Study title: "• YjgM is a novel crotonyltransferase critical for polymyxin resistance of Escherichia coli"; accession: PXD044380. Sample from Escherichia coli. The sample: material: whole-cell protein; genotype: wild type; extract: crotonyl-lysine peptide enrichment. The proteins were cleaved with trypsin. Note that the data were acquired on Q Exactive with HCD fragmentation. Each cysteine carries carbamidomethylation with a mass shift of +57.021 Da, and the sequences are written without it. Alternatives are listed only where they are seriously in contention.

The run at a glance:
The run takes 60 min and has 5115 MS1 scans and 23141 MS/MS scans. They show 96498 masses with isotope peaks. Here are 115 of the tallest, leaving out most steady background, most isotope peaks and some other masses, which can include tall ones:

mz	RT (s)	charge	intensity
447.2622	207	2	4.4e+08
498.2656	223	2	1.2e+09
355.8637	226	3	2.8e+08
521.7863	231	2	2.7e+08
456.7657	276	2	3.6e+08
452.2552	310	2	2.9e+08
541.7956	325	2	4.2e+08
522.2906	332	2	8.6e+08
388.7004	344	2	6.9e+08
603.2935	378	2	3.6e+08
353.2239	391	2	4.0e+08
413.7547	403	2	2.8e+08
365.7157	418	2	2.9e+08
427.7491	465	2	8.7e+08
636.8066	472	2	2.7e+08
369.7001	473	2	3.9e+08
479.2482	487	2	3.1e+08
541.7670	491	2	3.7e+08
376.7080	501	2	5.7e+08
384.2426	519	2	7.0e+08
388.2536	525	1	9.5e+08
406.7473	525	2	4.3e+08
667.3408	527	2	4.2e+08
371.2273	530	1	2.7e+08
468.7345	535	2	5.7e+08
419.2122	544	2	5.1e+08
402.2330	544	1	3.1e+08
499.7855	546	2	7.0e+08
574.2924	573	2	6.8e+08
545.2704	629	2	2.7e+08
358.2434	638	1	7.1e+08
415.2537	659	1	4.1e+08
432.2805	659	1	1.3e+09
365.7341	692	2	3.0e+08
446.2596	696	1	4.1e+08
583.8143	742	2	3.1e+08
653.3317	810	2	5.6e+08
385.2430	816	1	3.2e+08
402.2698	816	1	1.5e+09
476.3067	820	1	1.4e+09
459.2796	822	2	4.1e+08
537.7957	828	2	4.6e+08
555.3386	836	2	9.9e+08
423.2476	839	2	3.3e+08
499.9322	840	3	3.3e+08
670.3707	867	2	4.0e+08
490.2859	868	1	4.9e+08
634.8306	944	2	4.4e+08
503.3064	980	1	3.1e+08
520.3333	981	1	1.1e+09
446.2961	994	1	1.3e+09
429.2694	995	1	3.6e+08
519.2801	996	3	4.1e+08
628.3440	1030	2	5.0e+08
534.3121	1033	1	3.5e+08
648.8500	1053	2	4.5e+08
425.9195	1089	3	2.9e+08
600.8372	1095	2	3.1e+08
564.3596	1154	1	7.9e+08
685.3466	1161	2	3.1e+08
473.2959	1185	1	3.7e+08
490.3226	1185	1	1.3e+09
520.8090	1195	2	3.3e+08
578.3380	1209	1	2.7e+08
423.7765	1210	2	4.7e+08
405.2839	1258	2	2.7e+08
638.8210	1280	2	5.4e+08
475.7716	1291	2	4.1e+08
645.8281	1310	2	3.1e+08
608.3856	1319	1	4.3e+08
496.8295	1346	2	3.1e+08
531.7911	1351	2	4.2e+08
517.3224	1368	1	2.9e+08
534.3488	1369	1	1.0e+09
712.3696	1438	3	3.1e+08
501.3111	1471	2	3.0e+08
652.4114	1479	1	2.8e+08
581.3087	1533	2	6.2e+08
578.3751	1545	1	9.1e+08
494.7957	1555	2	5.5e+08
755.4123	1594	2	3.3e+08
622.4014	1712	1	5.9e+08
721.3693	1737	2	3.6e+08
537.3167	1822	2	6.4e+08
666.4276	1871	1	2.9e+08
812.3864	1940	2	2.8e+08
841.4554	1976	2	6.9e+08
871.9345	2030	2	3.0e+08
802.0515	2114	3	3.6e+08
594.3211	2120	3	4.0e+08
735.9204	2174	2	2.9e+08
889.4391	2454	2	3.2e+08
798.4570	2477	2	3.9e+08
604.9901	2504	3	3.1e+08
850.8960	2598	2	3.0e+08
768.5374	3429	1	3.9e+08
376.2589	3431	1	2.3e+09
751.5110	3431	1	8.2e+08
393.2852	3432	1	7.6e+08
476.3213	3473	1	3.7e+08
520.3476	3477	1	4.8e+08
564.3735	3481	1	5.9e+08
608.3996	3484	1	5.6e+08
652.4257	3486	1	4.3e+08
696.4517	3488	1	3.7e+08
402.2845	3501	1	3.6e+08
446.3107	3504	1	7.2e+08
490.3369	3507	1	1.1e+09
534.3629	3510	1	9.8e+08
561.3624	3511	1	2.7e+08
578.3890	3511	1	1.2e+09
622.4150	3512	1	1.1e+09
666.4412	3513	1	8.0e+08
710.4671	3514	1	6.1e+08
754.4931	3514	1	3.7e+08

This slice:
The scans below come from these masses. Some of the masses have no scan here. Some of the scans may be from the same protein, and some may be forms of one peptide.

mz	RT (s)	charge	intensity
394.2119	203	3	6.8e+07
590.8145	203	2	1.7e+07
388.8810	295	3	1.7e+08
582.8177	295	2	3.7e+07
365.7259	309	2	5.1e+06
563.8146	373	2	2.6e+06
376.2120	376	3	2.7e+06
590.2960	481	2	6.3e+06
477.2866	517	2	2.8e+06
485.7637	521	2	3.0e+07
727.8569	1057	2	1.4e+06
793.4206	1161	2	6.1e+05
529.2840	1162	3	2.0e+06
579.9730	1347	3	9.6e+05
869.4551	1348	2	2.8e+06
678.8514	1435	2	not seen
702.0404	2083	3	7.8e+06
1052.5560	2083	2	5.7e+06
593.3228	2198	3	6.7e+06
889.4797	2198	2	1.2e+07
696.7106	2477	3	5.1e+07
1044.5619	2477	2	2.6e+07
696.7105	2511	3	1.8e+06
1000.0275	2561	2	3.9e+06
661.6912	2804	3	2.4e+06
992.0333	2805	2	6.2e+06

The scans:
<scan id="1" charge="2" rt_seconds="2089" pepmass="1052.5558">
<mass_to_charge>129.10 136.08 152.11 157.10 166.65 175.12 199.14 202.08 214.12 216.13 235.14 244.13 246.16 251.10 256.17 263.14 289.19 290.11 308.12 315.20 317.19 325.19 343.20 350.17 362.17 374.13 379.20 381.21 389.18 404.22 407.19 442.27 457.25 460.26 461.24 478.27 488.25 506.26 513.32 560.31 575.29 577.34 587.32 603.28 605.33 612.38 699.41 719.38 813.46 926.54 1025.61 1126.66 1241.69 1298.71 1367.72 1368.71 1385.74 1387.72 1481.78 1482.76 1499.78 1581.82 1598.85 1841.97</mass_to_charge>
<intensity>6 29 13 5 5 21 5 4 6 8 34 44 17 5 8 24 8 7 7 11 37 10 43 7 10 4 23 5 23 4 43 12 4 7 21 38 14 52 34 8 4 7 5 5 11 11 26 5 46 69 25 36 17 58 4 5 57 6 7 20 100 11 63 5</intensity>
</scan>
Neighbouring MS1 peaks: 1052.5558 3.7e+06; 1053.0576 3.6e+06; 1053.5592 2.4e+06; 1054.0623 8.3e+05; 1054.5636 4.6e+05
First choice: VYSGVVNSGDTVLNSVK[Crotonyl]AAR (confidence 99%)
Source protein: Elongation factor G (fusA, P0A6N0)
Explained peaks: int(GV-CO) (129.10) | immonium Y (136.08) | int(GV) (157.10) | y1 (175.12) | int(VV) (199.14) | int(NS) (202.08) | int(VN) (214.12) | a2 (235.14) | int(SGV) (244.13) | y2 (246.16) | int(YS) (251.10) | int(GVV) (256.17) | b2 (263.14) | int(YSG-H2O) (290.11) | int(YSG) (308.12) | y3 (317.19) | int(SGVV) (343.20) | b3 (350.17) | int(NSGD) (374.13) | a4 (379.20) | b4-H2O (389.18) | b4 (407.19) | a5 (478.27) | b5-H2O (488.25) | b5 (506.26) | y4 (513.32) | a6 (577.34) | b6-H2O (587.32) | b6 (605.33) | y5 (612.38) | y6 (699.41) | b7 (719.38) | y7 (813.46) | y8 (926.54) | y9 (1025.61) | y10 (1126.66) | y11 (1241.69) | y12 (1298.71) | y13-H2O (1367.72) | y13-NH3 (1368.71) | y13 (1385.74) | y14-H2O (1481.78) | y14-NH3 (1482.76) | y14 (1499.78) | y15-NH3 (1581.82) | y15 (1598.85) | y18 (1841.97)

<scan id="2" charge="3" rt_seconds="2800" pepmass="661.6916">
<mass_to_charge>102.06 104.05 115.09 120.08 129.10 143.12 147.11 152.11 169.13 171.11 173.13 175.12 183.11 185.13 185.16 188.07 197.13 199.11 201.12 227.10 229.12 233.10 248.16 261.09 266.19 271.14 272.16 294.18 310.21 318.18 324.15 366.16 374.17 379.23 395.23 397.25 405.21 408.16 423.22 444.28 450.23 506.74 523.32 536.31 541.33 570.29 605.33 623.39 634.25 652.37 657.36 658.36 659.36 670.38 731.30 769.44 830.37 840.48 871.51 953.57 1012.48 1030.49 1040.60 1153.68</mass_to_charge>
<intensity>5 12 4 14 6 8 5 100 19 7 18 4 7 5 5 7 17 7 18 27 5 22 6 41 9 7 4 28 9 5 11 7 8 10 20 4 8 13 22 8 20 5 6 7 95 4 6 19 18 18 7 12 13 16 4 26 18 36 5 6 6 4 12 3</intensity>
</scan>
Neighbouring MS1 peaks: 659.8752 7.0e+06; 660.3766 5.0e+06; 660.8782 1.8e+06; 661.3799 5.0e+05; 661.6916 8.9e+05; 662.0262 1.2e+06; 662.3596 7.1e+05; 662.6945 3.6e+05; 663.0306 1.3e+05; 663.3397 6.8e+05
First choice: MEFPEPVISIAVEPK[Crotonyl]TK (confidence 99%)
Source protein: Elongation factor G (fusA, P0A6N0)
Explained peaks: immonium E (102.06) | immonium M (104.05) | immonium F (120.08) | y1-H2O (129.10) | int(AV-CO) (143.12) | y1 (147.11) | int(PV-CO) (169.13) | int(AV) (171.11) | int(IS-CO) (173.13) | int(IS-H2O) (183.11) | int(IA) (185.13) | int(PV) (197.13) | int(PE-CO) (199.11) | int(IS) (201.12) | int(PE) (227.10) | int(VE) (229.12) | a2 (233.10) | y2 (248.16) | b2 (261.09) | int(PK[Crotonyl]-CO) (266.19) | int(PK[Crotonyl]) (294.18) | int(PVI) (310.21) | int(PEP) (324.15) | int(EFP) (374.17) | int(PK[Crotonyl]T) (395.23) | int(PVIS) (397.25) | int(EPK[Crotonyl]-H2O) (405.21) | b3 (408.16) | int(EPK[Crotonyl]) (423.22) | y3 (444.28) | y4-H2O (523.32) | int(PEPVI) (536.31) | y4 (541.33) | b5 (634.25) | y5-H2O (652.37) | y5 (670.38) | b6 (731.30) | y6 (769.44) | b7 (830.37) | y7 (840.48) | y8 (953.57) | b9-H2O (1012.48) | b9 (1030.49) | y9 (1040.60) | y10 (1153.68)

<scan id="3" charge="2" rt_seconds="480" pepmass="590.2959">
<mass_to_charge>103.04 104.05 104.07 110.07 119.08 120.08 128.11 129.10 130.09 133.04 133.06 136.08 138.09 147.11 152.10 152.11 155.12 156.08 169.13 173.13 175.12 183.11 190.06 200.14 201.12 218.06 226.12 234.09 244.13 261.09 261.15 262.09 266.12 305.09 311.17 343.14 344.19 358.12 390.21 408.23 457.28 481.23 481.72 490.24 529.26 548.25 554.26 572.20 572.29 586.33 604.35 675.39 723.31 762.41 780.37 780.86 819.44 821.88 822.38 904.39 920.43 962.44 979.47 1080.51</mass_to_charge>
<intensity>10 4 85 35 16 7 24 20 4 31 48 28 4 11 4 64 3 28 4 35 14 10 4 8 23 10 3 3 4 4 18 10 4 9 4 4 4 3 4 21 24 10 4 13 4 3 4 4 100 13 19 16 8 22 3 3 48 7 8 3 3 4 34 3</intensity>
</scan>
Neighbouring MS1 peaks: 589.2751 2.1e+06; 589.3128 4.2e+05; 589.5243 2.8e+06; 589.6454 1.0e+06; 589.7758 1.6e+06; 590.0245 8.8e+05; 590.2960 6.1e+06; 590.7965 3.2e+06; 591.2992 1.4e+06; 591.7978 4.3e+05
First choice: VTCGSAFK[Crotonyl]NK (confidence 90%)
Source protein: Elongation factor G (fusA, P0A6N0)
Explained peaks: immonium F (120.08) | y1-H2O (129.10) | y1-NH3 (130.09) | immonium C(cam) (133.04) | y1 (147.11) | a2 (173.13) | b2-H2O (183.11) | b2 (201.12) | y2-NH3 (244.13) | y2 (261.15) | int(CGS) (305.09) | b3-H2O (343.14) | y3 (457.28) | y8-H2O++ (481.23) | y8-NH3++ (481.72) | y8++ (490.24) | y4-H2O (586.33) | y4 (604.35) | y5 (675.39) | b7 (723.31) | y6 (762.41) | y7 (819.44) | y8-NH3 (962.44) | y8 (979.47) | y9 (1080.51)

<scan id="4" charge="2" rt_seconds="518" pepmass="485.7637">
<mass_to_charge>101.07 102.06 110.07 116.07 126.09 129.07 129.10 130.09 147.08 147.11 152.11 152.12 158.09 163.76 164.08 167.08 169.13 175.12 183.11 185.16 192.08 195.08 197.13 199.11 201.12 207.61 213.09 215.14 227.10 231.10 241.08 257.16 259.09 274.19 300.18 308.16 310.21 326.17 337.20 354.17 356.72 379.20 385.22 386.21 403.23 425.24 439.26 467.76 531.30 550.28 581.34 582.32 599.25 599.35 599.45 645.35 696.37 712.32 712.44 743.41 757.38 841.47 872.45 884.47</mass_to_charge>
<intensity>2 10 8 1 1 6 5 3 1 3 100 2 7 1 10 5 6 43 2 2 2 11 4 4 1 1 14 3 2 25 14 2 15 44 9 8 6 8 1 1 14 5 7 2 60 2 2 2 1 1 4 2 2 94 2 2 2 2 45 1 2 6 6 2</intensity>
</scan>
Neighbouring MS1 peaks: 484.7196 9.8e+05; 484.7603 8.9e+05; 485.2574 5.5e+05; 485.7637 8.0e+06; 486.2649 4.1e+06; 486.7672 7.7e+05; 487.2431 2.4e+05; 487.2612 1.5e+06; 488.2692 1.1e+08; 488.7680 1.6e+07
First choice: EEIK[Crotonyl]EVR (confidence 99%)
Source protein: Elongation factor G (fusA, P0A6N0)
Explained peaks: a1 (102.06) | y1-NH3 (158.09) | y1 (175.12) | a2 (231.10) | b2-H2O (241.08) | y2-NH3 (257.16) | b2 (259.09) | y2 (274.19) | y4++ (300.18) | int(K[Crotonyl]E-H2O) (308.16) | int(IK[Crotonyl]) (310.21) | int(K[Crotonyl]E) (326.17) | b3-H2O (354.17) | y5++ (356.72) | y3-H2O (385.22) | y3-NH3 (386.21) | y3 (403.23) | int(K[Crotonyl]EV) (425.24) | int(EIK[Crotonyl]) (439.26) | b4-H2O (550.28) | y4-H2O (581.34) | y4-NH3 (582.32) | y4 (599.35) | y5 (712.44) | y6 (841.47)

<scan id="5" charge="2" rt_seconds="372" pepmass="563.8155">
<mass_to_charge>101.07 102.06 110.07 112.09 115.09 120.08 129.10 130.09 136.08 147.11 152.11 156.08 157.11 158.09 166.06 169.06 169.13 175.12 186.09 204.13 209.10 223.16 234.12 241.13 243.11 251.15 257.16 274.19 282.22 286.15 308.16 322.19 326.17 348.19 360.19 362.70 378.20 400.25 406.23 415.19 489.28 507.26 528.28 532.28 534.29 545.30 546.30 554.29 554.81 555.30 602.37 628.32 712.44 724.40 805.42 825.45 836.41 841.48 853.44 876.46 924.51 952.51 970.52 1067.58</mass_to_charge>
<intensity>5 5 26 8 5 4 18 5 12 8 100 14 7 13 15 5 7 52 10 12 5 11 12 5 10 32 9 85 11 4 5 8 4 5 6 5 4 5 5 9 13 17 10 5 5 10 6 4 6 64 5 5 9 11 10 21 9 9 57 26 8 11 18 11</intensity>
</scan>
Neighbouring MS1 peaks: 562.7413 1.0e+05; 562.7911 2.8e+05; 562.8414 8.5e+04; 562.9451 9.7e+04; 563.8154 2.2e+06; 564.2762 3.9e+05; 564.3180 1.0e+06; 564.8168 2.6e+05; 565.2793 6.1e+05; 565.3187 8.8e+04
Relative to scan 4, this peptide measures about 156.10 Da heavier. Shared peaks include that scan's y1, y2, y5 and y6. Shifted by that mass: that scan's b2 to 415.19 (b3 here).
First choice: REEIK[Crotonyl]EVR (confidence 99%)
Source protein: Elongation factor G (fusA, P0A6N0)
Explained peaks: immonium E (102.06) | immonium R-NH3 (112.09) | y1-H2O (157.11) | y1-NH3 (158.09) | y1 (175.12) | y2-NH3 (257.16) | y2 (274.19) | b2 (286.15) | int(K[Crotonyl]E-H2O) (308.16) | int(K[Crotonyl]E) (326.17) | b5++ (362.70) | b3 (415.19) | b4 (528.28) | precursor-H2O++ (554.81) | precursor-NH3++ (555.30) | y5 (712.44) | b5 (724.40) | a6 (825.45) | b6-NH3 (836.41) | y6 (841.48) | b6 (853.44) | a7 (924.51) | b7 (952.51) | y7 (970.52)

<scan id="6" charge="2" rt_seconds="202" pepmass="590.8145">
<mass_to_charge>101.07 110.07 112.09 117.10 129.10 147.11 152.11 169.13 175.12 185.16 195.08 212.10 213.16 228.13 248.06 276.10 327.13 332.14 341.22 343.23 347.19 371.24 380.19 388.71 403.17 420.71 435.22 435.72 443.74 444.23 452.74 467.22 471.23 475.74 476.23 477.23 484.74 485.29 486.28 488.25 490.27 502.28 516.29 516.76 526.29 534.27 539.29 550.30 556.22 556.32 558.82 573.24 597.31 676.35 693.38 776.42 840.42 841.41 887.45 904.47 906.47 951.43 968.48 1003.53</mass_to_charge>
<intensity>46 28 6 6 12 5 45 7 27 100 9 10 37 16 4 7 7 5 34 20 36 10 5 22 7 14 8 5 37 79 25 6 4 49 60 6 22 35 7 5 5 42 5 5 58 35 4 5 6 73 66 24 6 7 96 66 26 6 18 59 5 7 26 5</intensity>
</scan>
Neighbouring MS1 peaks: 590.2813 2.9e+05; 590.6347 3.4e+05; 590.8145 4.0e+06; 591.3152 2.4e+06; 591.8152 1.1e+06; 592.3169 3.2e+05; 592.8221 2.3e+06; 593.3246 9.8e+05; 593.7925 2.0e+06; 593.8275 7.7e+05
First choice: IVQM[Oxidation]HANK[Crotonyl]R (confidence 99%)
Source protein: Elongation factor G (fusA, P0A6N0)
Explained peaks: immonium Q (101.07) | immonium H (110.07) | immonium R-NH3 (112.09) | y1 (175.12) | a2 (185.16) | b2 (213.16) | int(VQ) (228.13) | int(QM[Oxidation]) (276.10) | b3 (341.22) | y5++ (347.19) | y2 (371.24) | y6-CH4SO++ (388.71) | y6++ (420.71) | y7-CH4SO++ (452.74) | y7-NH3++ (476.23) | y7++ (484.74) | y3 (485.29) | b4 (488.25) | y8-CH4SO++ (502.28) | y8++ (534.27) | y4-NH3 (539.29) | y4 (556.32) | precursor-CH4SO++ (558.82) | y5-NH3 (676.35) | y5 (693.38) | y6-CH4SO (776.42) | y6 (840.42) | y7-CH4SO (904.47) | y7 (968.48)

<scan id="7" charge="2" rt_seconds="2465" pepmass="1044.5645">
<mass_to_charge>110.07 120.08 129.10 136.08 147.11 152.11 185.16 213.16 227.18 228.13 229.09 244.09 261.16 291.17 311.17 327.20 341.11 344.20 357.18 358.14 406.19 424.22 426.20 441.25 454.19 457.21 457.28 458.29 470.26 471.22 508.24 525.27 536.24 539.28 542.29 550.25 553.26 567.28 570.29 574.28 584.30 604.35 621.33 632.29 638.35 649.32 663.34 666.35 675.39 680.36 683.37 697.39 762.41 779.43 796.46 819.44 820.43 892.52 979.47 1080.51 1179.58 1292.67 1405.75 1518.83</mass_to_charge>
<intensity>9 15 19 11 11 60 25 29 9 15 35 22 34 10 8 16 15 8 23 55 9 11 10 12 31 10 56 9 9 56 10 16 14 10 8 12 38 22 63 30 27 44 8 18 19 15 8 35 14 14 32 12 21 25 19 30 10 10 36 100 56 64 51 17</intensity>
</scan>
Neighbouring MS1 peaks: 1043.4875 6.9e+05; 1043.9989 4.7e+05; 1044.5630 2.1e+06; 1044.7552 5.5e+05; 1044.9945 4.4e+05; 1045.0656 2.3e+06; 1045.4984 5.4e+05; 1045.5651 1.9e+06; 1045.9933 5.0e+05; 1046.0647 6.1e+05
Compared with scan 3, this peptide measures about 908.54 Da heavier. Shared peaks include scan 3's y1, y2, y3, y4, y6, y7, y8 and y9.
First choice: VLNNEIILVTCGSAFK[Crotonyl]NK (confidence 99%)
Source protein: Elongation factor G (fusA, P0A6N0)
Explained peaks: immonium F (120.08) | y1-H2O (129.10) | y1 (147.11) | a2 (185.16) | b2 (213.16) | int(II) (227.18) | int(LN) (228.13) | int(NN) (229.09) | int(NE) (244.09) | y2 (261.16) | int(K[Crotonyl]N) (311.17) | b3 (327.20) | int(FK[Crotonyl]) (344.20) | int(NEI) (357.18) | int(NNE) (358.14) | b4-NH3 (424.22) | b4 (441.25) | y3 (457.28) | int(NEII) (470.26) | int(LNNE) (471.22) | a5 (542.29) | b5-NH3 (553.26) | b5 (570.29) | y4 (604.35) | b6-NH3 (666.35) | b6 (683.37) | y6 (762.41) | b7-NH3 (779.43) | b7 (796.46) | y7 (819.44) | b8-NH3 (892.52) | y8 (979.47) | y9 (1080.51) | y10 (1179.58) | y11 (1292.67) | y12 (1405.75) | y13 (1518.83)

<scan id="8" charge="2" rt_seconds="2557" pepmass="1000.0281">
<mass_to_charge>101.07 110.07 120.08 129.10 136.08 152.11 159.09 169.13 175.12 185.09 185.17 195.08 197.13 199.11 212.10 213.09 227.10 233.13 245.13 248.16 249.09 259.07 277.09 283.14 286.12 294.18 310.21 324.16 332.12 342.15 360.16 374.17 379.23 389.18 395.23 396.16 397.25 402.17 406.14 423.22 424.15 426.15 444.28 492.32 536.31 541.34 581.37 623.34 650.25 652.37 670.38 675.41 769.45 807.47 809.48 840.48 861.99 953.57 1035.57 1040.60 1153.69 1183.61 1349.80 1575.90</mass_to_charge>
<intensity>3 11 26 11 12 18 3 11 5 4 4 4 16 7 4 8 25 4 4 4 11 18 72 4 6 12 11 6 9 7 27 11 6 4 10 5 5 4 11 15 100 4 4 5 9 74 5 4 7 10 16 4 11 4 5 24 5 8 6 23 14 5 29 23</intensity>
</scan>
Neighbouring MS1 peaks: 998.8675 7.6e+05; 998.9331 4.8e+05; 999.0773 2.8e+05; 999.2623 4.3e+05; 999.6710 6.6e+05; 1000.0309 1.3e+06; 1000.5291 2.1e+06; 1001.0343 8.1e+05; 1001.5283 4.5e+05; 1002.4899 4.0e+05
Relative to scan 2, the neutral mass is about 15.99 Da heavier. The peaks in common include that scan's y3, y4, y5, y6, y7, y8, y9 and y10. Shifted by that mass: scan 2's b2 to 277.09, b3 to 424.15, b5 to 650.25.
First choice: M[Oxidation]EFPEPVISIAVEPK[Crotonyl]TK (confidence 99%)
Source protein: Elongation factor G (fusA, P0A6N0)
Explained peaks: immonium F (120.08) | y1-H2O (129.10) | int(PV-CO) (169.13) | int(PV) (197.13) | int(PE-CO) (199.11) | b2-CH4SO (213.09) | int(PE) (227.10) | int(FP) (245.13) | y2 (248.16) | a2 (249.09) | b2-H2O (259.07) | b2 (277.09) | int(PK[Crotonyl]) (294.18) | int(PVI) (310.21) | int(PEP) (324.16) | b3-CH4SO (360.16) | int(EFP) (374.17) | int(PK[Crotonyl]T) (395.23) | a3 (396.16) | int(PVIS) (397.25) | b3-H2O (406.14) | int(EPK[Crotonyl]) (423.22) | b3 (424.15) | y3 (444.28) | int(PEPVI) (536.31) | y4 (541.34) | int(PVISIA) (581.37) | int(PEPVIS) (623.34) | b5 (650.25) | y5-H2O (652.37) | y5 (670.38) | y12++ (675.41) | y6 (769.45) | y7 (840.48) | y15++ (861.99) | y8 (953.57) | y9 (1040.60) | y10 (1153.69) | y12 (1349.80) | y14 (1575.90)

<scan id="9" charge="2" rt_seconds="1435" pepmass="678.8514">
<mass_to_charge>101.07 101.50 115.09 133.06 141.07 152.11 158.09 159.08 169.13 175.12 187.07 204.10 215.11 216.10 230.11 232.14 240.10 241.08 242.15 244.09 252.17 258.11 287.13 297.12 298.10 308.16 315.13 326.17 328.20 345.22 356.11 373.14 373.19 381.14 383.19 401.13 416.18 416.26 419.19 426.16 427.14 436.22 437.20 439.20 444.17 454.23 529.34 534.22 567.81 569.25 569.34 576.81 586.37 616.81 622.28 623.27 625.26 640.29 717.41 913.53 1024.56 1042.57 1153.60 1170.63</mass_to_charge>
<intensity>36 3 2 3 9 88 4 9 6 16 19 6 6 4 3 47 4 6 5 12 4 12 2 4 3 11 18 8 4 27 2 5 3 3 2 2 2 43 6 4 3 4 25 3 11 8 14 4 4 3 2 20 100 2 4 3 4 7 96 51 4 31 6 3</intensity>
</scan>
First choice: ADQEK[Crotonyl]MGLALGR (confidence 99%)
Source protein: Elongation factor G (fusA, P0A6N0)
Explained peaks: immonium Q (101.07) | y1-NH3 (158.09) | a2 (159.08) | y1 (175.12) | b2 (187.07) | y2-NH3 (215.11) | int(DQ-CO) (216.10) | int(QE-CO) (230.11) | y2 (232.14) | int(QE-H2O) (240.10) | int(GLA) (242.15) | int(DQ) (244.09) | int(QE) (258.11) | a3 (287.13) | b3-H2O (297.12) | b3-NH3 (298.10) | int(EK[Crotonyl]-H2O) (308.16) | b3 (315.13) | int(EK[Crotonyl]) (326.17) | y3-NH3 (328.20) | y3 (345.22) | int(DQE) (373.14) | int(MGLA) (373.19) | y4 (416.26) | b4-H2O (426.16) | b4-NH3 (427.14) | int(QEK[Crotonyl]-H2O) (436.22) | b4 (444.17) | int(QEK[Crotonyl]) (454.23) | y5 (529.34) | int(DQEK[Crotonyl]) (569.25) | y6-NH3 (569.34) | y10-H2O++ (576.81) | y6 (586.37) | b5-H2O (622.28) | b5-NH3 (623.27) | b5 (640.29) | y7 (717.41) | y8 (913.53) | y9-H2O (1024.56) | y9 (1042.57) | y10-NH3 (1153.60) | y10 (1170.63)

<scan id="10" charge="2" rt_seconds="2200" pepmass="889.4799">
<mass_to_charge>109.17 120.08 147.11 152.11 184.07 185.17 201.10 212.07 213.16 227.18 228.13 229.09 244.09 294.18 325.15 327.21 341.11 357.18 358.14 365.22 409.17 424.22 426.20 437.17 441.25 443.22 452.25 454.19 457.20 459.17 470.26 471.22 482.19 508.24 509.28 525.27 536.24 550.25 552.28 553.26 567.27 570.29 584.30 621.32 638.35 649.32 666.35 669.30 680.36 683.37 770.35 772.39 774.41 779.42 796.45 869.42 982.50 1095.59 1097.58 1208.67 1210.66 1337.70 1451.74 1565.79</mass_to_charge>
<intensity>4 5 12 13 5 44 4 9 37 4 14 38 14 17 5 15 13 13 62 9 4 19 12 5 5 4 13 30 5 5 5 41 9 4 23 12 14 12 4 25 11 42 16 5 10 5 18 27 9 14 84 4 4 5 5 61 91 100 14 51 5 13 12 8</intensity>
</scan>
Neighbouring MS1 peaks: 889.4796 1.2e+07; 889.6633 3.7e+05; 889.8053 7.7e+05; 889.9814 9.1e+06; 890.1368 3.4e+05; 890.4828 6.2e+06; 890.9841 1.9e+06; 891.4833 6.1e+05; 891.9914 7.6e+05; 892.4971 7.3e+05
Against scan 7, this peptide measures about 310.17 Da lighter. Recurring here: that scan's b2, b3, b4, b5, b6, b7 and y1. Shifted by that mass: scan 7's y4 to 294.18 (y2 here), y6 to 452.25 (y4 here), y7 to 509.28 (y5 here), y8 to 669.30 (y6 here), y9 to 770.35 (y7 here).
First choice: VLNNEIILVTCGSAFK (confidence 99%)
Source protein: Elongation factor G (fusA, P0A6N0)
Explained peaks: immonium F (120.08) | y1 (147.11) | a2 (185.17) | int(NN-CO) (201.10) | b2 (213.16) | int(II) (227.18) | int(LN) (228.13) | int(NN) (229.09) | int(NE) (244.09) | y2 (294.18) | b3 (327.21) | int(NEI) (357.18) | int(NNE) (358.14) | y3 (365.22) | b4-NH3 (424.22) | b4 (441.25) | y4 (452.25) | int(NEII) (470.26) | int(LNNE) (471.22) | y5 (509.28) | b5-H2O (552.28) | b5-NH3 (553.26) | b5 (570.29) | b6-NH3 (666.35) | y6 (669.30) | b6 (683.37) | y7 (770.35) | b7-NH3 (779.42) | b7 (796.45) | y8 (869.42) | y9 (982.50) | y10 (1095.59) | y11 (1208.67) | y12 (1337.70) | y14 (1565.79)

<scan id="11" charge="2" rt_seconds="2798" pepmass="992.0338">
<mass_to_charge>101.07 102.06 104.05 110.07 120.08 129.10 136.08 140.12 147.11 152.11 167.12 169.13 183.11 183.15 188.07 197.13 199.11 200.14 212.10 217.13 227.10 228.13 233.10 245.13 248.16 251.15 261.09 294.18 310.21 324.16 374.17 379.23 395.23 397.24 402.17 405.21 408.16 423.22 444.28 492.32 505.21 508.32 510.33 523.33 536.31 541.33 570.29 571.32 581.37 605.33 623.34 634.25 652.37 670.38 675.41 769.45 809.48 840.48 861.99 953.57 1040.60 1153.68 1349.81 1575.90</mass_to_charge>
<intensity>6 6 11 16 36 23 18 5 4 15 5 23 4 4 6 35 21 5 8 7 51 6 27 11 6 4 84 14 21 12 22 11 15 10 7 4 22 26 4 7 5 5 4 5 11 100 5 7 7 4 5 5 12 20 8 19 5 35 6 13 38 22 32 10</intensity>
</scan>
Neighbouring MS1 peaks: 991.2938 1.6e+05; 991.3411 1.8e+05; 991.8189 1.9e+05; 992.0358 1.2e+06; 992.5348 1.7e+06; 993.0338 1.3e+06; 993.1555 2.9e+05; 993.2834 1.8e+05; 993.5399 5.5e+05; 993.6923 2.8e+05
Same neutral mass as scan 2, at another charge and at about the same time. Recurring here: scan 2's y3, y4, y5, y6, y7, y8, y9 and y10.
First choice: MEFPEPVISIAVEPK[Crotonyl]TK (confidence 99%)
Source protein: Elongation factor G (fusA, P0A6N0)
Explained peaks: immonium E (102.06) | immonium M (104.05) | immonium F (120.08) | y1-H2O (129.10) | y1 (147.11) | int(PV-CO) (169.13) | int(PV) (197.13) | int(PE-CO) (199.11) | int(FP-CO) (217.13) | int(PE) (227.10) | a2 (233.10) | int(FP) (245.13) | y2 (248.16) | b2 (261.09) | int(PK[Crotonyl]) (294.18) | int(PVI) (310.21) | int(PEP) (324.16) | int(EFP) (374.17) | int(PK[Crotonyl]T) (395.23) | int(PVIS) (397.24) | int(EPK[Crotonyl]-H2O) (405.21) | b3 (408.16) | int(EPK[Crotonyl]) (423.22) | y3 (444.28) | b4 (505.21) | int(PVISI) (510.33) | y4-H2O (523.33) | int(PEPVI) (536.31) | y4 (541.33) | int(PVISIA) (581.37) | int(PEPVIS) (623.34) | b5 (634.25) | y5-H2O (652.37) | y5 (670.38) | y12++ (675.41) | y6 (769.45) | y7 (840.48) | y15++ (861.99) | y8 (953.57) | y9 (1040.60) | y10 (1153.68) | y12 (1349.81) | y14 (1575.90)

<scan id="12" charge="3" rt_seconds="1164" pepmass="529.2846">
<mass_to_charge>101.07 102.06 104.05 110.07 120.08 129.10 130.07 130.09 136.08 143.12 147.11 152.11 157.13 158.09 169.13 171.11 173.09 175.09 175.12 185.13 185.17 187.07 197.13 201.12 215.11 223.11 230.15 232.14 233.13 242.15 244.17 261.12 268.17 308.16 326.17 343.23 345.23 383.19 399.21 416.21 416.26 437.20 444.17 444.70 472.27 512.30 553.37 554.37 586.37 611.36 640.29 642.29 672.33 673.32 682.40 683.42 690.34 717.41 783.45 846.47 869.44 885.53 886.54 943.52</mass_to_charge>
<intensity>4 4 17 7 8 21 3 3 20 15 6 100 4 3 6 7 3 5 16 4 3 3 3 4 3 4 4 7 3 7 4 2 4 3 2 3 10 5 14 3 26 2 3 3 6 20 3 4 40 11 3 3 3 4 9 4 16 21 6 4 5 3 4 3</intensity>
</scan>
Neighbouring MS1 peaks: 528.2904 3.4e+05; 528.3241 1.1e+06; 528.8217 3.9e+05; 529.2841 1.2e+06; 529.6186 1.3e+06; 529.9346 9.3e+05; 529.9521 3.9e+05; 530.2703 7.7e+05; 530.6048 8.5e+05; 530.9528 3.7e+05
Relative to scan 9, this peptide measures about 229.14 Da heavier. Shared peaks include that scan's y1, y2, y3, y4, y6 and y7. Shifted by that mass: that scan's b2 to 416.21 (b4 here), b4 to 673.32 (b6 here), b5 to 869.44 (b7 here).
First choice: TKADQEK[Crotonyl]MGLALGR (confidence 99%)
Source protein: Elongation factor G (fusA, P0A6N0)
Explained peaks: immonium Q (101.07) | immonium E (102.06) | immonium M (104.05) | y1-NH3 (158.09) | y1 (175.12) | y2-NH3 (215.11) | b2 (230.15) | y2 (232.14) | int(GLA) (242.15) | y3 (345.23) | b4 (416.21) | y4 (416.26) | int(ADQE) (444.17) | y6 (586.37) | b6 (673.32) | y7 (717.41) | b7 (869.44)

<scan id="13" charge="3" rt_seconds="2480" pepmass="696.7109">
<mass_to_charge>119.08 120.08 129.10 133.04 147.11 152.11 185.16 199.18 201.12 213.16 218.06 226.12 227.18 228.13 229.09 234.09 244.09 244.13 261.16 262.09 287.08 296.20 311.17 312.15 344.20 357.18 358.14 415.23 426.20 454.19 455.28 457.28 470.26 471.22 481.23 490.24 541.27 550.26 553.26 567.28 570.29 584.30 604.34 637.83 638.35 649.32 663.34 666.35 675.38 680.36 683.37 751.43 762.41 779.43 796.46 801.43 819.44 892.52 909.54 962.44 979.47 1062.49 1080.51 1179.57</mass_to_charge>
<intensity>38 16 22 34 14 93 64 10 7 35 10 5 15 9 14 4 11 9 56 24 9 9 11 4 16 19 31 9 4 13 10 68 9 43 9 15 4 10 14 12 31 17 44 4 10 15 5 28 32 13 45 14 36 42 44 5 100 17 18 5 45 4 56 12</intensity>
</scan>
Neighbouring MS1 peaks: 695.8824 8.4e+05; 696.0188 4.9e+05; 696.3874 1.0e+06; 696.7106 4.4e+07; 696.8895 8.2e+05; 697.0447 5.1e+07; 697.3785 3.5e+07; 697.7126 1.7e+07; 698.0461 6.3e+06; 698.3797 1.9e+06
The same neutral mass as scan 7, in a different charge state and at about the same time. The peaks in common include scan 7's y2, y3, y4, y6, y7, y8, y9 and y10.
First choice: VLNNEIILVTCGSAFK[Crotonyl]NK (confidence 99%)
Source protein: Elongation factor G (fusA, P0A6N0)
Explained peaks: immonium F (120.08) | y1-H2O (129.10) | immonium C(cam) (133.04) | y1 (147.11) | a2 (185.16) | int(II-CO) (199.18) | int(VT) (201.12) | b2 (213.16) | int(CG) (218.06) | int(II) (227.18) | int(LN) (228.13) | int(NN) (229.09) | int(TC-CO) (234.09) | int(NE) (244.09) | y2-NH3 (244.13) | y2 (261.16) | int(TC) (262.09) | int(K[Crotonyl]N) (311.17) | int(FK[Crotonyl]) (344.20) | int(NEI) (357.18) | int(NNE) (358.14) | int(AFK[Crotonyl]) (415.23) | y3 (457.28) | int(NEII) (470.26) | int(LNNE) (471.22) | y8-H2O++ (481.23) | y8++ (490.24) | b5-NH3 (553.26) | b5 (570.29) | y4 (604.34) | y11-H2O++ (637.83) | b6-NH3 (666.35) | y5 (675.38) | b6 (683.37) | y6 (762.41) | b7-NH3 (779.43) | b7 (796.46) | y7-H2O (801.43) | y7 (819.44) | b8-NH3 (892.52) | b8 (909.54) | y8-NH3 (962.44) | y8 (979.47) | y9 (1080.51) | y10 (1179.57)

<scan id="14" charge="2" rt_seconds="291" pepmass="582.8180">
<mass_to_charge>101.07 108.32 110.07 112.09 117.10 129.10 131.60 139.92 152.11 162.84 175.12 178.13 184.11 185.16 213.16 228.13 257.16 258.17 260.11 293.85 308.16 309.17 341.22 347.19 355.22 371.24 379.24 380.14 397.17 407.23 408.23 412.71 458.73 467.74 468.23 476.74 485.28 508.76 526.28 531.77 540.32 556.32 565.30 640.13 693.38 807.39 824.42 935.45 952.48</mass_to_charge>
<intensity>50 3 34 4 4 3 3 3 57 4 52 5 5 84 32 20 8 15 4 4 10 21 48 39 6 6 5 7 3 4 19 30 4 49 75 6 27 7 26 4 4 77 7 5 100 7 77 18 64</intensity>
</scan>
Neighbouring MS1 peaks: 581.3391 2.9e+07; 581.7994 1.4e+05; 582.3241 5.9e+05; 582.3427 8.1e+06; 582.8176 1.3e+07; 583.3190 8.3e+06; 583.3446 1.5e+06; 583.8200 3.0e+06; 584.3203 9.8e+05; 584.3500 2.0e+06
Relative to scan 6, this peptide measures about 15.99 Da lighter. Recurring here: that scan's b2, b3, y1, y2, y3, y4, y5 and y5++. Moved by the same mass, divided by the ion's charge: scan 6's y6 to 824.42, y6++ to 412.71, y7 to 952.48, y7++ to 476.74, y8++ to 526.28.
First choice: IVQMHANK[Crotonyl]R (confidence 99%)
Source protein: Elongation factor G (fusA, P0A6N0)
Explained peaks: immonium Q (101.07) | immonium H (110.07) | immonium R-NH3 (112.09) | y1 (175.12) | a2 (185.16) | b2 (213.16) | int(VQ) (228.13) | int(QM) (260.11) | b3 (341.22) | y5++ (347.19) | y2 (371.24) | int(QMH) (397.17) | y6++ (412.71) | y7-NH3++ (468.23) | y7++ (476.74) | y3 (485.28) | y8++ (526.28) | y4 (556.32) | y5 (693.38) | y6-NH3 (807.39) | y6 (824.42) | y7-NH3 (935.45) | y7 (952.48)

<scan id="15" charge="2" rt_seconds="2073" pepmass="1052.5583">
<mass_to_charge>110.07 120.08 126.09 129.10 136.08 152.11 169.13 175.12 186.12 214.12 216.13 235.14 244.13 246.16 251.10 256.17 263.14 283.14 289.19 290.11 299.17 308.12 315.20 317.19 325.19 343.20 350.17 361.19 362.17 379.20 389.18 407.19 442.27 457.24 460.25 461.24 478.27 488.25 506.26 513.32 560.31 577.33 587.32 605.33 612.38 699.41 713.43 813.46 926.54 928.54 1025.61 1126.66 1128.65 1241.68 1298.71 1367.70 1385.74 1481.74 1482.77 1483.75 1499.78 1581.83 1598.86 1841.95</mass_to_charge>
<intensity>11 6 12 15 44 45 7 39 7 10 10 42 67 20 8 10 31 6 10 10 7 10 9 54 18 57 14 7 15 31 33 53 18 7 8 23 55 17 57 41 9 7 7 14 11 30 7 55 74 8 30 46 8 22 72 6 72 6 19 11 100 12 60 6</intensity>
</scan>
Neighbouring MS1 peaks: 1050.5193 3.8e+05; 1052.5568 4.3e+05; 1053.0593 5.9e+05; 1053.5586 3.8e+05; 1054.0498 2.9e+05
Same precursor as scan 1 and at about the same time. The peaks in common include scan 1's y8, y9, y10, y11, y12, y13, y14 and y15.
First choice: VYSGVVNSGDTVLNSVK[Crotonyl]AAR (confidence 99%)
Source protein: Elongation factor G (fusA, P0A6N0)
Explained peaks: immonium Y (136.08) | y1 (175.12) | int(VN-CO) (186.12) | int(VN) (214.12) | a2 (235.14) | int(SGV) (244.13) | y2 (246.16) | int(YS) (251.10) | int(GVV) (256.17) | b2 (263.14) | int(YSG-H2O) (290.11) | int(YSG) (308.12) | y3 (317.19) | int(SGVV) (343.20) | b3 (350.17) | a4 (379.20) | b4-H2O (389.18) | b4 (407.19) | a5 (478.27) | b5-H2O (488.25) | b5 (506.26) | y4 (513.32) | a6 (577.33) | b6-H2O (587.32) | b6 (605.33) | y5 (612.38) | y6 (699.41) | y7 (813.46) | y8 (926.54) | y9 (1025.61) | y10 (1126.66) | y11 (1241.68) | y12 (1298.71) | y13 (1385.74) | y14-NH3 (1482.77) | y14 (1499.78) | y15-NH3 (1581.83) | y15 (1598.86)

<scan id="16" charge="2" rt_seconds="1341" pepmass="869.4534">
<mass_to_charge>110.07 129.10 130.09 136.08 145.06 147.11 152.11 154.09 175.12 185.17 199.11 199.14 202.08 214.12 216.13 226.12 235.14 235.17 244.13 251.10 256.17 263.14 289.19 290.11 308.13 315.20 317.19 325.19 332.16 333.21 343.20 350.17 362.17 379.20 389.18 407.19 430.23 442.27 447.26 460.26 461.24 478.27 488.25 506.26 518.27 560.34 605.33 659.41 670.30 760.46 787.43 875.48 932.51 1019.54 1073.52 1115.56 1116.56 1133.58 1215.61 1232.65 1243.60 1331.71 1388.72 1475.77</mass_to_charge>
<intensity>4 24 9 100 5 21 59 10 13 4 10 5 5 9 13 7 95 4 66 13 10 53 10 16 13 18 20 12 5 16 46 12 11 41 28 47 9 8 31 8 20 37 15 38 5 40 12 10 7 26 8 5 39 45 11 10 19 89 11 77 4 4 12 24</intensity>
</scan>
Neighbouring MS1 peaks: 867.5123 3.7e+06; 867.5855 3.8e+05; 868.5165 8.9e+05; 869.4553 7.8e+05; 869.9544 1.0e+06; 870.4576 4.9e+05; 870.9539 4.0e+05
Relative to scan 1, this peptide measures about 366.20 Da lighter. Recurring here: that scan's b2, b3, b4, b5 and b6. Shifted by that mass: that scan's y4 to 147.11 (y1 here), y6 to 333.21 (y3 here), y7 to 447.26 (y4 here), y8 to 560.34 (y5 here), y9 to 659.41 (y6 here).
First choice: VYSGVVNSGDTVLNSVK (confidence 99%)
Source protein: Elongation factor G (fusA, P0A6N0)
Explained peaks: y1-H2O (129.10) | y1-NH3 (130.09) | immonium Y (136.08) | int(SG) (145.06) | y1 (147.11) | int(VV) (199.14) | int(NS) (202.08) | int(VN) (214.12) | int(SGV-H2O) (226.12) | a2 (235.14) | int(SGV) (244.13) | int(YS) (251.10) | int(GVV) (256.17) | b2 (263.14) | int(YSG-H2O) (290.11) | int(YSG) (308.13) | y3-H2O (315.20) | b3-H2O (332.16) | y3 (333.21) | int(SGVV) (343.20) | b3 (350.17) | a4 (379.20) | b4-H2O (389.18) | b4 (407.19) | y4-NH3 (430.23) | y4 (447.26) | a5 (478.27) | b5-H2O (488.25) | b5 (506.26) | y5 (560.34) | b6 (605.33) | y6 (659.41) | y7 (760.46) | y8 (875.48) | y9 (932.51) | y10 (1019.54) | y11-H2O (1115.56) | y11-NH3 (1116.56) | y11 (1133.58) | y12-NH3 (1215.61) | y12 (1232.65) | y13 (1331.71) | y15 (1475.77)

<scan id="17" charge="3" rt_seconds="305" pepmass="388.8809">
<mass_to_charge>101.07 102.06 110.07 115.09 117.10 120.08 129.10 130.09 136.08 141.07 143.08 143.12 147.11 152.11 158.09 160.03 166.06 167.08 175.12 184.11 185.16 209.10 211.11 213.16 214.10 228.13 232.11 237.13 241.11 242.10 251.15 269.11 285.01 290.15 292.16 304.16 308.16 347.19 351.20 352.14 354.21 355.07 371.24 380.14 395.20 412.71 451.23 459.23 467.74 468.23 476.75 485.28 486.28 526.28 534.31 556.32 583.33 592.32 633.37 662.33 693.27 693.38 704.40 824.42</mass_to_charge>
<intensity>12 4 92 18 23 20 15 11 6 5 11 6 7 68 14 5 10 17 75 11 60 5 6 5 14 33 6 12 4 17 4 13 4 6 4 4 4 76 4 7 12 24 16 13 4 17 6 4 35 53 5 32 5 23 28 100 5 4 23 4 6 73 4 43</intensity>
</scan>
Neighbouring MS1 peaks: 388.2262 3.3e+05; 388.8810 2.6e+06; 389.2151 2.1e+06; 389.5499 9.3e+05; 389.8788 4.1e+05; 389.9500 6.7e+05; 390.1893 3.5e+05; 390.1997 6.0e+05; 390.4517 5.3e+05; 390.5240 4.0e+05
The same neutral mass as scan 14, at another charge and at about the same time. Shared peaks include scan 14's y3, y4, y5, y5++, y6, y6++, y7++ and y8++.
First choice: IVQMHANK[Crotonyl]R (confidence 99%)
Source protein: Elongation factor G (fusA, P0A6N0)
Explained peaks: immonium Q (101.07) | immonium H (110.07) | y1-NH3 (158.09) | y1 (175.12) | a2 (185.16) | int(HA) (209.10) | b2 (213.16) | int(VQ) (228.13) | int(MH-CO) (241.11) | int(MH) (269.11) | y5++ (347.19) | y2-NH3 (354.21) | y2 (371.24) | y6++ (412.71) | y7-NH3++ (468.23) | y7++ (476.75) | y3 (485.28) | y8++ (526.28) | y4 (556.32) | y5 (693.38) | y6 (824.42)

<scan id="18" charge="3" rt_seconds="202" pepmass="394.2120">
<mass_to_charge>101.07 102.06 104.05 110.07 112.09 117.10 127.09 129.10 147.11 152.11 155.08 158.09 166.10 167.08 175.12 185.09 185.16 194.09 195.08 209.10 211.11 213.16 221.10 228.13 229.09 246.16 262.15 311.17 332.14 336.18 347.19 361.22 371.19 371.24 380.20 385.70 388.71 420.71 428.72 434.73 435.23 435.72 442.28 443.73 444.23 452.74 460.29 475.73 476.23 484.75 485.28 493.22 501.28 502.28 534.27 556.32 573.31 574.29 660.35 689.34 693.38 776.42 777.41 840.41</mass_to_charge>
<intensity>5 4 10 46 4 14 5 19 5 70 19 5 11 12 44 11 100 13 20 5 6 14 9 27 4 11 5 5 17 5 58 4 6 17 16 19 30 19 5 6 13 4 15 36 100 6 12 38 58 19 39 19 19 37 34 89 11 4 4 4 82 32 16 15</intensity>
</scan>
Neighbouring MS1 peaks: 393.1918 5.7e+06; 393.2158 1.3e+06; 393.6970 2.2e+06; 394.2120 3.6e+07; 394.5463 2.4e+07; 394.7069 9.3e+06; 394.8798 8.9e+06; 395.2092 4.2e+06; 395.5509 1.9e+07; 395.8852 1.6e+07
Same neutral mass as scan 6, in a different charge state and at about the same time. The peaks in common include scan 6's y2, y3, y4, y5, y5++, y6, y6++ and y8++.
First choice: IVQM[Oxidation]HANK[Crotonyl]R (confidence 99%)
Source protein: Elongation factor G (fusA, P0A6N0)
Explained peaks: immonium Q (101.07) | immonium M (104.05) | immonium H (110.07) | immonium R-NH3 (112.09) | y1-NH3 (158.09) | y1 (175.12) | a2 (185.16) | int(HA) (209.10) | b2 (213.16) | int(VQ) (228.13) | int(NK[Crotonyl]) (311.17) | y5++ (347.19) | y2 (371.24) | y6-CH4SO++ (388.71) | y6++ (420.71) | y7-NH3++ (476.23) | y3 (485.28) | y8-CH4SO++ (502.28) | y8++ (534.27) | y4 (556.32) | y5 (693.38) | y6-CH4SO (776.42) | y6 (840.41)

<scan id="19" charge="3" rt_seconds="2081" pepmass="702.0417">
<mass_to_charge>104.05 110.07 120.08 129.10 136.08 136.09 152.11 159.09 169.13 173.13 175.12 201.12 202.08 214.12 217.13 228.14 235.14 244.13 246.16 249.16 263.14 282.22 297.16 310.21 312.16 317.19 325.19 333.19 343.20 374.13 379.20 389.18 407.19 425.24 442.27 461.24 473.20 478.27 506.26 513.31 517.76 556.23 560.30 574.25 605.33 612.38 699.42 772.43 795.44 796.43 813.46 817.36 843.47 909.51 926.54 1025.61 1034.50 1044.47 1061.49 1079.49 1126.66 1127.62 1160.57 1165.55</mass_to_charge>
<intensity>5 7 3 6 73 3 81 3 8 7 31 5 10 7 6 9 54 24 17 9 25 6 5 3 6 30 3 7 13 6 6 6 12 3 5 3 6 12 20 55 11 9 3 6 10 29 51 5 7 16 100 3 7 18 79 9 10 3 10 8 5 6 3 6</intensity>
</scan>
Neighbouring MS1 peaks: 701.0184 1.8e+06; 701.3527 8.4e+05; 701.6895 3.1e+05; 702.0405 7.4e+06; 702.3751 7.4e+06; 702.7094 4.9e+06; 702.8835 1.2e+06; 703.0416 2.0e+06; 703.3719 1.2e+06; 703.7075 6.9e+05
Same neutral mass as scan 15, in a different charge state and at about the same time. The peaks in common include scan 15's y3, y4, y5, y6, y7, y8, y9 and y10.
First choice: VYSGVVNSGDTVLNSVK[Crotonyl]AAR (confidence 99%)
Source protein: Elongation factor G (fusA, P0A6N0)
Explained peaks: immonium Y (136.08) | int(TV-CO) (173.13) | y1 (175.12) | int(TV) (201.12) | int(NS) (202.08) | int(VN) (214.12) | int(LN) (228.14) | a2 (235.14) | int(SGV) (244.13) | y2 (246.16) | b2 (263.14) | y3 (317.19) | int(SGVV) (343.20) | int(NSGD) (374.13) | a4 (379.20) | b4-H2O (389.18) | b4 (407.19) | a5 (478.27) | b5 (506.26) | y4 (513.31) | b6 (605.33) | y5 (612.38) | y6 (699.42) | y7-H2O (795.44) | y7-NH3 (796.43) | y7 (813.46) | y8-NH3 (909.51) | y8 (926.54) | y9 (1025.61) | b11-H2O (1061.49) | b11 (1079.49) | y10 (1126.66) | b12-H2O (1160.57)

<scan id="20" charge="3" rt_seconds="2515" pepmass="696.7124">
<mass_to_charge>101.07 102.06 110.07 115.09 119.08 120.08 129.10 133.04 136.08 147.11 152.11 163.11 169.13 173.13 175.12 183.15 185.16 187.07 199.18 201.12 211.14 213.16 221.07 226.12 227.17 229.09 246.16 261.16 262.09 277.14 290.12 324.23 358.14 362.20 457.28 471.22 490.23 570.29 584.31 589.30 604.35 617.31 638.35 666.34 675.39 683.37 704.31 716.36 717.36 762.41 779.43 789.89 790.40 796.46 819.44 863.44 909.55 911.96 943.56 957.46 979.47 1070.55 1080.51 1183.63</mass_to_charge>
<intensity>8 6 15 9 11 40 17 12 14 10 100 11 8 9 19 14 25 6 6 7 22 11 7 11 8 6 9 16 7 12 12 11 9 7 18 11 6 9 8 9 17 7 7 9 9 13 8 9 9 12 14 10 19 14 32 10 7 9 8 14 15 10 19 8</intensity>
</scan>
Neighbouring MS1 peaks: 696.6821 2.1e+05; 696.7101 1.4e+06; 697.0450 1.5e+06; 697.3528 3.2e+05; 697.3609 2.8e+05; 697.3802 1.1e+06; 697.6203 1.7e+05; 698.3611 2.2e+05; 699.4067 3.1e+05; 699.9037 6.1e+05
Same neutral mass as scan 7, at another charge. The peaks in common include that scan's y1, y2, y3, y4, y6, y7, y8 and y9.
First choice: VLNNEIILVTCGSAFK[Crotonyl]NK (confidence 99%)
Source protein: Elongation factor G (fusA, P0A6N0)
Explained peaks: immonium E (102.06) | immonium F (120.08) | y1-H2O (129.10) | immonium C(cam) (133.04) | y1 (147.11) | a2 (185.16) | b2 (213.16) | y2 (261.16) | int(NNE) (358.14) | y3 (457.28) | int(LNNE) (471.22) | y8++ (490.23) | b5 (570.29) | y4 (604.35) | b6-NH3 (666.34) | y5 (675.39) | b6 (683.37) | y6 (762.41) | b7-NH3 (779.43) | b7 (796.46) | y7 (819.44) | b8 (909.55) | y8 (979.47) | y9 (1080.51)

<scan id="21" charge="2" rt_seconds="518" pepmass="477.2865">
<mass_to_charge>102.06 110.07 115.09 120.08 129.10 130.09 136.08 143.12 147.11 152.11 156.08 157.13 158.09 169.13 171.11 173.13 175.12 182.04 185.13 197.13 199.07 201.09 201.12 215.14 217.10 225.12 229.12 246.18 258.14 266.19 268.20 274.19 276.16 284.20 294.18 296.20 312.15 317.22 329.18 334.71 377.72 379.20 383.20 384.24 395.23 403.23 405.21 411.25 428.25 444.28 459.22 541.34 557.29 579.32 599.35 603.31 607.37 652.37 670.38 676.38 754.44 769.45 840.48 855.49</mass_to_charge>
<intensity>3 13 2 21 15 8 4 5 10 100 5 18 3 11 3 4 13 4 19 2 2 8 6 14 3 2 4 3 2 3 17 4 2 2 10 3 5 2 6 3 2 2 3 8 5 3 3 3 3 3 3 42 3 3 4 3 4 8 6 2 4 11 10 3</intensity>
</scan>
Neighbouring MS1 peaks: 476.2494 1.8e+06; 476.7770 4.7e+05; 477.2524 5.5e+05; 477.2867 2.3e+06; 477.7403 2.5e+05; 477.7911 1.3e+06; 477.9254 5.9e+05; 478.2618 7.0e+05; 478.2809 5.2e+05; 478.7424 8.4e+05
Against scan 2, this peptide measures about 1029.49 Da lighter. Shared peaks include that scan's y1, y3, y4, y5, y6 and y7.
First choice: IAVEPK[Crotonyl]TK (confidence 90%)
Source protein: Elongation factor G (fusA, P0A6N0)
Explained peaks: immonium E (102.06) | y1-H2O (129.10) | y1-NH3 (130.09) | y1 (147.11) | a2 (157.13) | b2 (185.13) | b3-H2O (266.19) | b3 (284.20) | b4-H2O (395.23) | y3 (444.28) | y4 (541.34) | y5-H2O (652.37) | y5 (670.38) | y6 (769.45) | y7 (840.48)

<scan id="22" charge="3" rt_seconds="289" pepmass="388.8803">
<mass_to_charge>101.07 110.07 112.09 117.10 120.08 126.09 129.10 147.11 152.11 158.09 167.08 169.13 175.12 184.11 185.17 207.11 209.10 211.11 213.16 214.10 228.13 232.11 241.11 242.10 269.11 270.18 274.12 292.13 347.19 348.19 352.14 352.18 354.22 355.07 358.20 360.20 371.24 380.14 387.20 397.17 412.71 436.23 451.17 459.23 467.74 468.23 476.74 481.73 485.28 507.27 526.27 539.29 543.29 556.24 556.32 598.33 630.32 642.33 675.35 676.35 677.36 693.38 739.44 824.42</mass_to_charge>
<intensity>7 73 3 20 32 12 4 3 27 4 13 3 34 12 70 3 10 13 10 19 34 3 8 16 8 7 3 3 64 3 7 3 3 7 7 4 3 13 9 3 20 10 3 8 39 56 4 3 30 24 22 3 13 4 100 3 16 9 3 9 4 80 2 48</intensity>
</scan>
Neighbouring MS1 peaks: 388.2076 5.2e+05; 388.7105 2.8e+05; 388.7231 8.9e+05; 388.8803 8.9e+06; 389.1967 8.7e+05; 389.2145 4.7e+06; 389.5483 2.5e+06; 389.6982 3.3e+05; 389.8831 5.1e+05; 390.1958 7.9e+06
The same precursor as scan 17 and at about the same time. Recurring here: that scan's y3, y4, y5, y5++, y6, y6++, y7++ and y8++.
First choice: IVQMHANK[Crotonyl]R (confidence 99%)
Source protein: Elongation factor G (fusA, P0A6N0)
Explained peaks: immonium Q (101.07) | immonium H (110.07) | immonium R-NH3 (112.09) | y1-NH3 (158.09) | y1 (175.12) | a2 (185.17) | int(HA) (209.10) | b2 (213.16) | int(VQ) (228.13) | int(MH-CO) (241.11) | int(MH) (269.11) | y5++ (347.19) | y2-NH3 (354.22) | y2 (371.24) | int(QMH) (397.17) | y6++ (412.71) | y7-NH3++ (468.23) | y7++ (476.74) | y3 (485.28) | y8++ (526.27) | y4-NH3 (539.29) | y4 (556.32) | y5-NH3 (676.35) | y5 (693.38) | y6 (824.42)

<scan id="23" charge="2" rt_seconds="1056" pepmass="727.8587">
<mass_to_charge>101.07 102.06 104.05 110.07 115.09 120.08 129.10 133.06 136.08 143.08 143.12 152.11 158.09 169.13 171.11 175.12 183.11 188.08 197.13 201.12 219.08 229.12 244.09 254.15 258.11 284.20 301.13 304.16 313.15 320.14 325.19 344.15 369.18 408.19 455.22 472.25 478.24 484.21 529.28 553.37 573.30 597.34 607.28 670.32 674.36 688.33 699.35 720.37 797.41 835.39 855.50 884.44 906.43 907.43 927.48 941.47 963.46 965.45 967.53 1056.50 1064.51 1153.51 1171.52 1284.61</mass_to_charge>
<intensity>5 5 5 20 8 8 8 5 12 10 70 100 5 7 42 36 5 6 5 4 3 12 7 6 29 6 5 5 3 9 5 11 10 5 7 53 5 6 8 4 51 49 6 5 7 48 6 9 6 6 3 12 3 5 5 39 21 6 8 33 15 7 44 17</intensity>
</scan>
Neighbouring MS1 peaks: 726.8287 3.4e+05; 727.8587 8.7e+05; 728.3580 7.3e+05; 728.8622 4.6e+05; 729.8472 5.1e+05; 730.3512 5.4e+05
First choice: GILDDGK[Crotonyl]DTPAER (confidence 90%)
Source protein: Elongation factor G (fusA, P0A6N0)
Explained peaks: immonium E (102.06) | a2 (143.12) | y1-NH3 (158.09) | b2 (171.11) | y1 (175.12) | int(LD-CO) (201.12) | int(LD) (229.12) | int(GK[Crotonyl]) (254.15) | b3 (284.20) | y2 (304.16) | int(LDD) (344.15) | int(DGK[Crotonyl]) (369.18) | y4-NH3 (455.22) | y4 (472.25) | int(DDGK[Crotonyl]) (484.21) | y5 (573.30) | y6-H2O (670.32) | y6 (688.33) | y12++ (699.35) | y7 (884.44) | y8 (941.47) | b9-H2O (965.45) | y9 (1056.50) | y10-H2O (1153.51) | y10 (1171.52) | y11 (1284.61)

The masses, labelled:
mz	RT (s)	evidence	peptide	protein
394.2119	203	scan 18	IVQM[Oxidation]HANK[Crotonyl]R	fusA
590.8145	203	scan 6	IVQM[Oxidation]HANK[Crotonyl]R	fusA
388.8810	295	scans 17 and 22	IVQMHANK[Crotonyl]R	fusA
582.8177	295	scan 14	IVQMHANK[Crotonyl]R	fusA
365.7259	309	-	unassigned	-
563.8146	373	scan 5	REEIK[Crotonyl]EVR	fusA
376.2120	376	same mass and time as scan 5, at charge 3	REEIK[Crotonyl]EVR	fusA
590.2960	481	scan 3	VTCGSAFK[Crotonyl]NK	fusA
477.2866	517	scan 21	IAVEPK[Crotonyl]TK	fusA
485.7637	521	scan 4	EEIK[Crotonyl]EVR	fusA
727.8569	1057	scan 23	GILDDGK[Crotonyl]DTPAER	fusA
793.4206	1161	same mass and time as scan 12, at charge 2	TKADQEK[Crotonyl]MGLALGR	fusA
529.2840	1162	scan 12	TKADQEK[Crotonyl]MGLALGR	fusA
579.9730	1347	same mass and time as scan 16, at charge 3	VYSGVVNSGDTVLNSVK	fusA
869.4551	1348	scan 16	VYSGVVNSGDTVLNSVK	fusA
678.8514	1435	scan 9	ADQEK[Crotonyl]MGLALGR	fusA
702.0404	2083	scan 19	VYSGVVNSGDTVLNSVK[Crotonyl]AAR	fusA
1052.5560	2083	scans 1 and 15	VYSGVVNSGDTVLNSVK[Crotonyl]AAR	fusA
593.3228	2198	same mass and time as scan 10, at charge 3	VLNNEIILVTCGSAFK	fusA
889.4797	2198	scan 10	VLNNEIILVTCGSAFK	fusA
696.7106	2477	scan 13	VLNNEIILVTCGSAFK[Crotonyl]NK	fusA
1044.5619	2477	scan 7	VLNNEIILVTCGSAFK[Crotonyl]NK	fusA
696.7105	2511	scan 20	VLNNEIILVTCGSAFK[Crotonyl]NK	fusA
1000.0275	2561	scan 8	M[Oxidation]EFPEPVISIAVEPK[Crotonyl]TK	fusA
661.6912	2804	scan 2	MEFPEPVISIAVEPK[Crotonyl]TK	fusA
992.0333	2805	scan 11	MEFPEPVISIAVEPK[Crotonyl]TK	fusA

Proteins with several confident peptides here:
- Scans 1, 2, 3, 4, 5, 6, 7, 8, 9, 10, 11, 12, 13, 14, 15, 16, 17, 18, 19, 20, 21, 22 and 23: 13 peptides of Elongation factor G (fusA, P0A6N0). These scans cover residues 256-273, 297-309, 338-357, 363-378 and 409-437 of its 704 residues.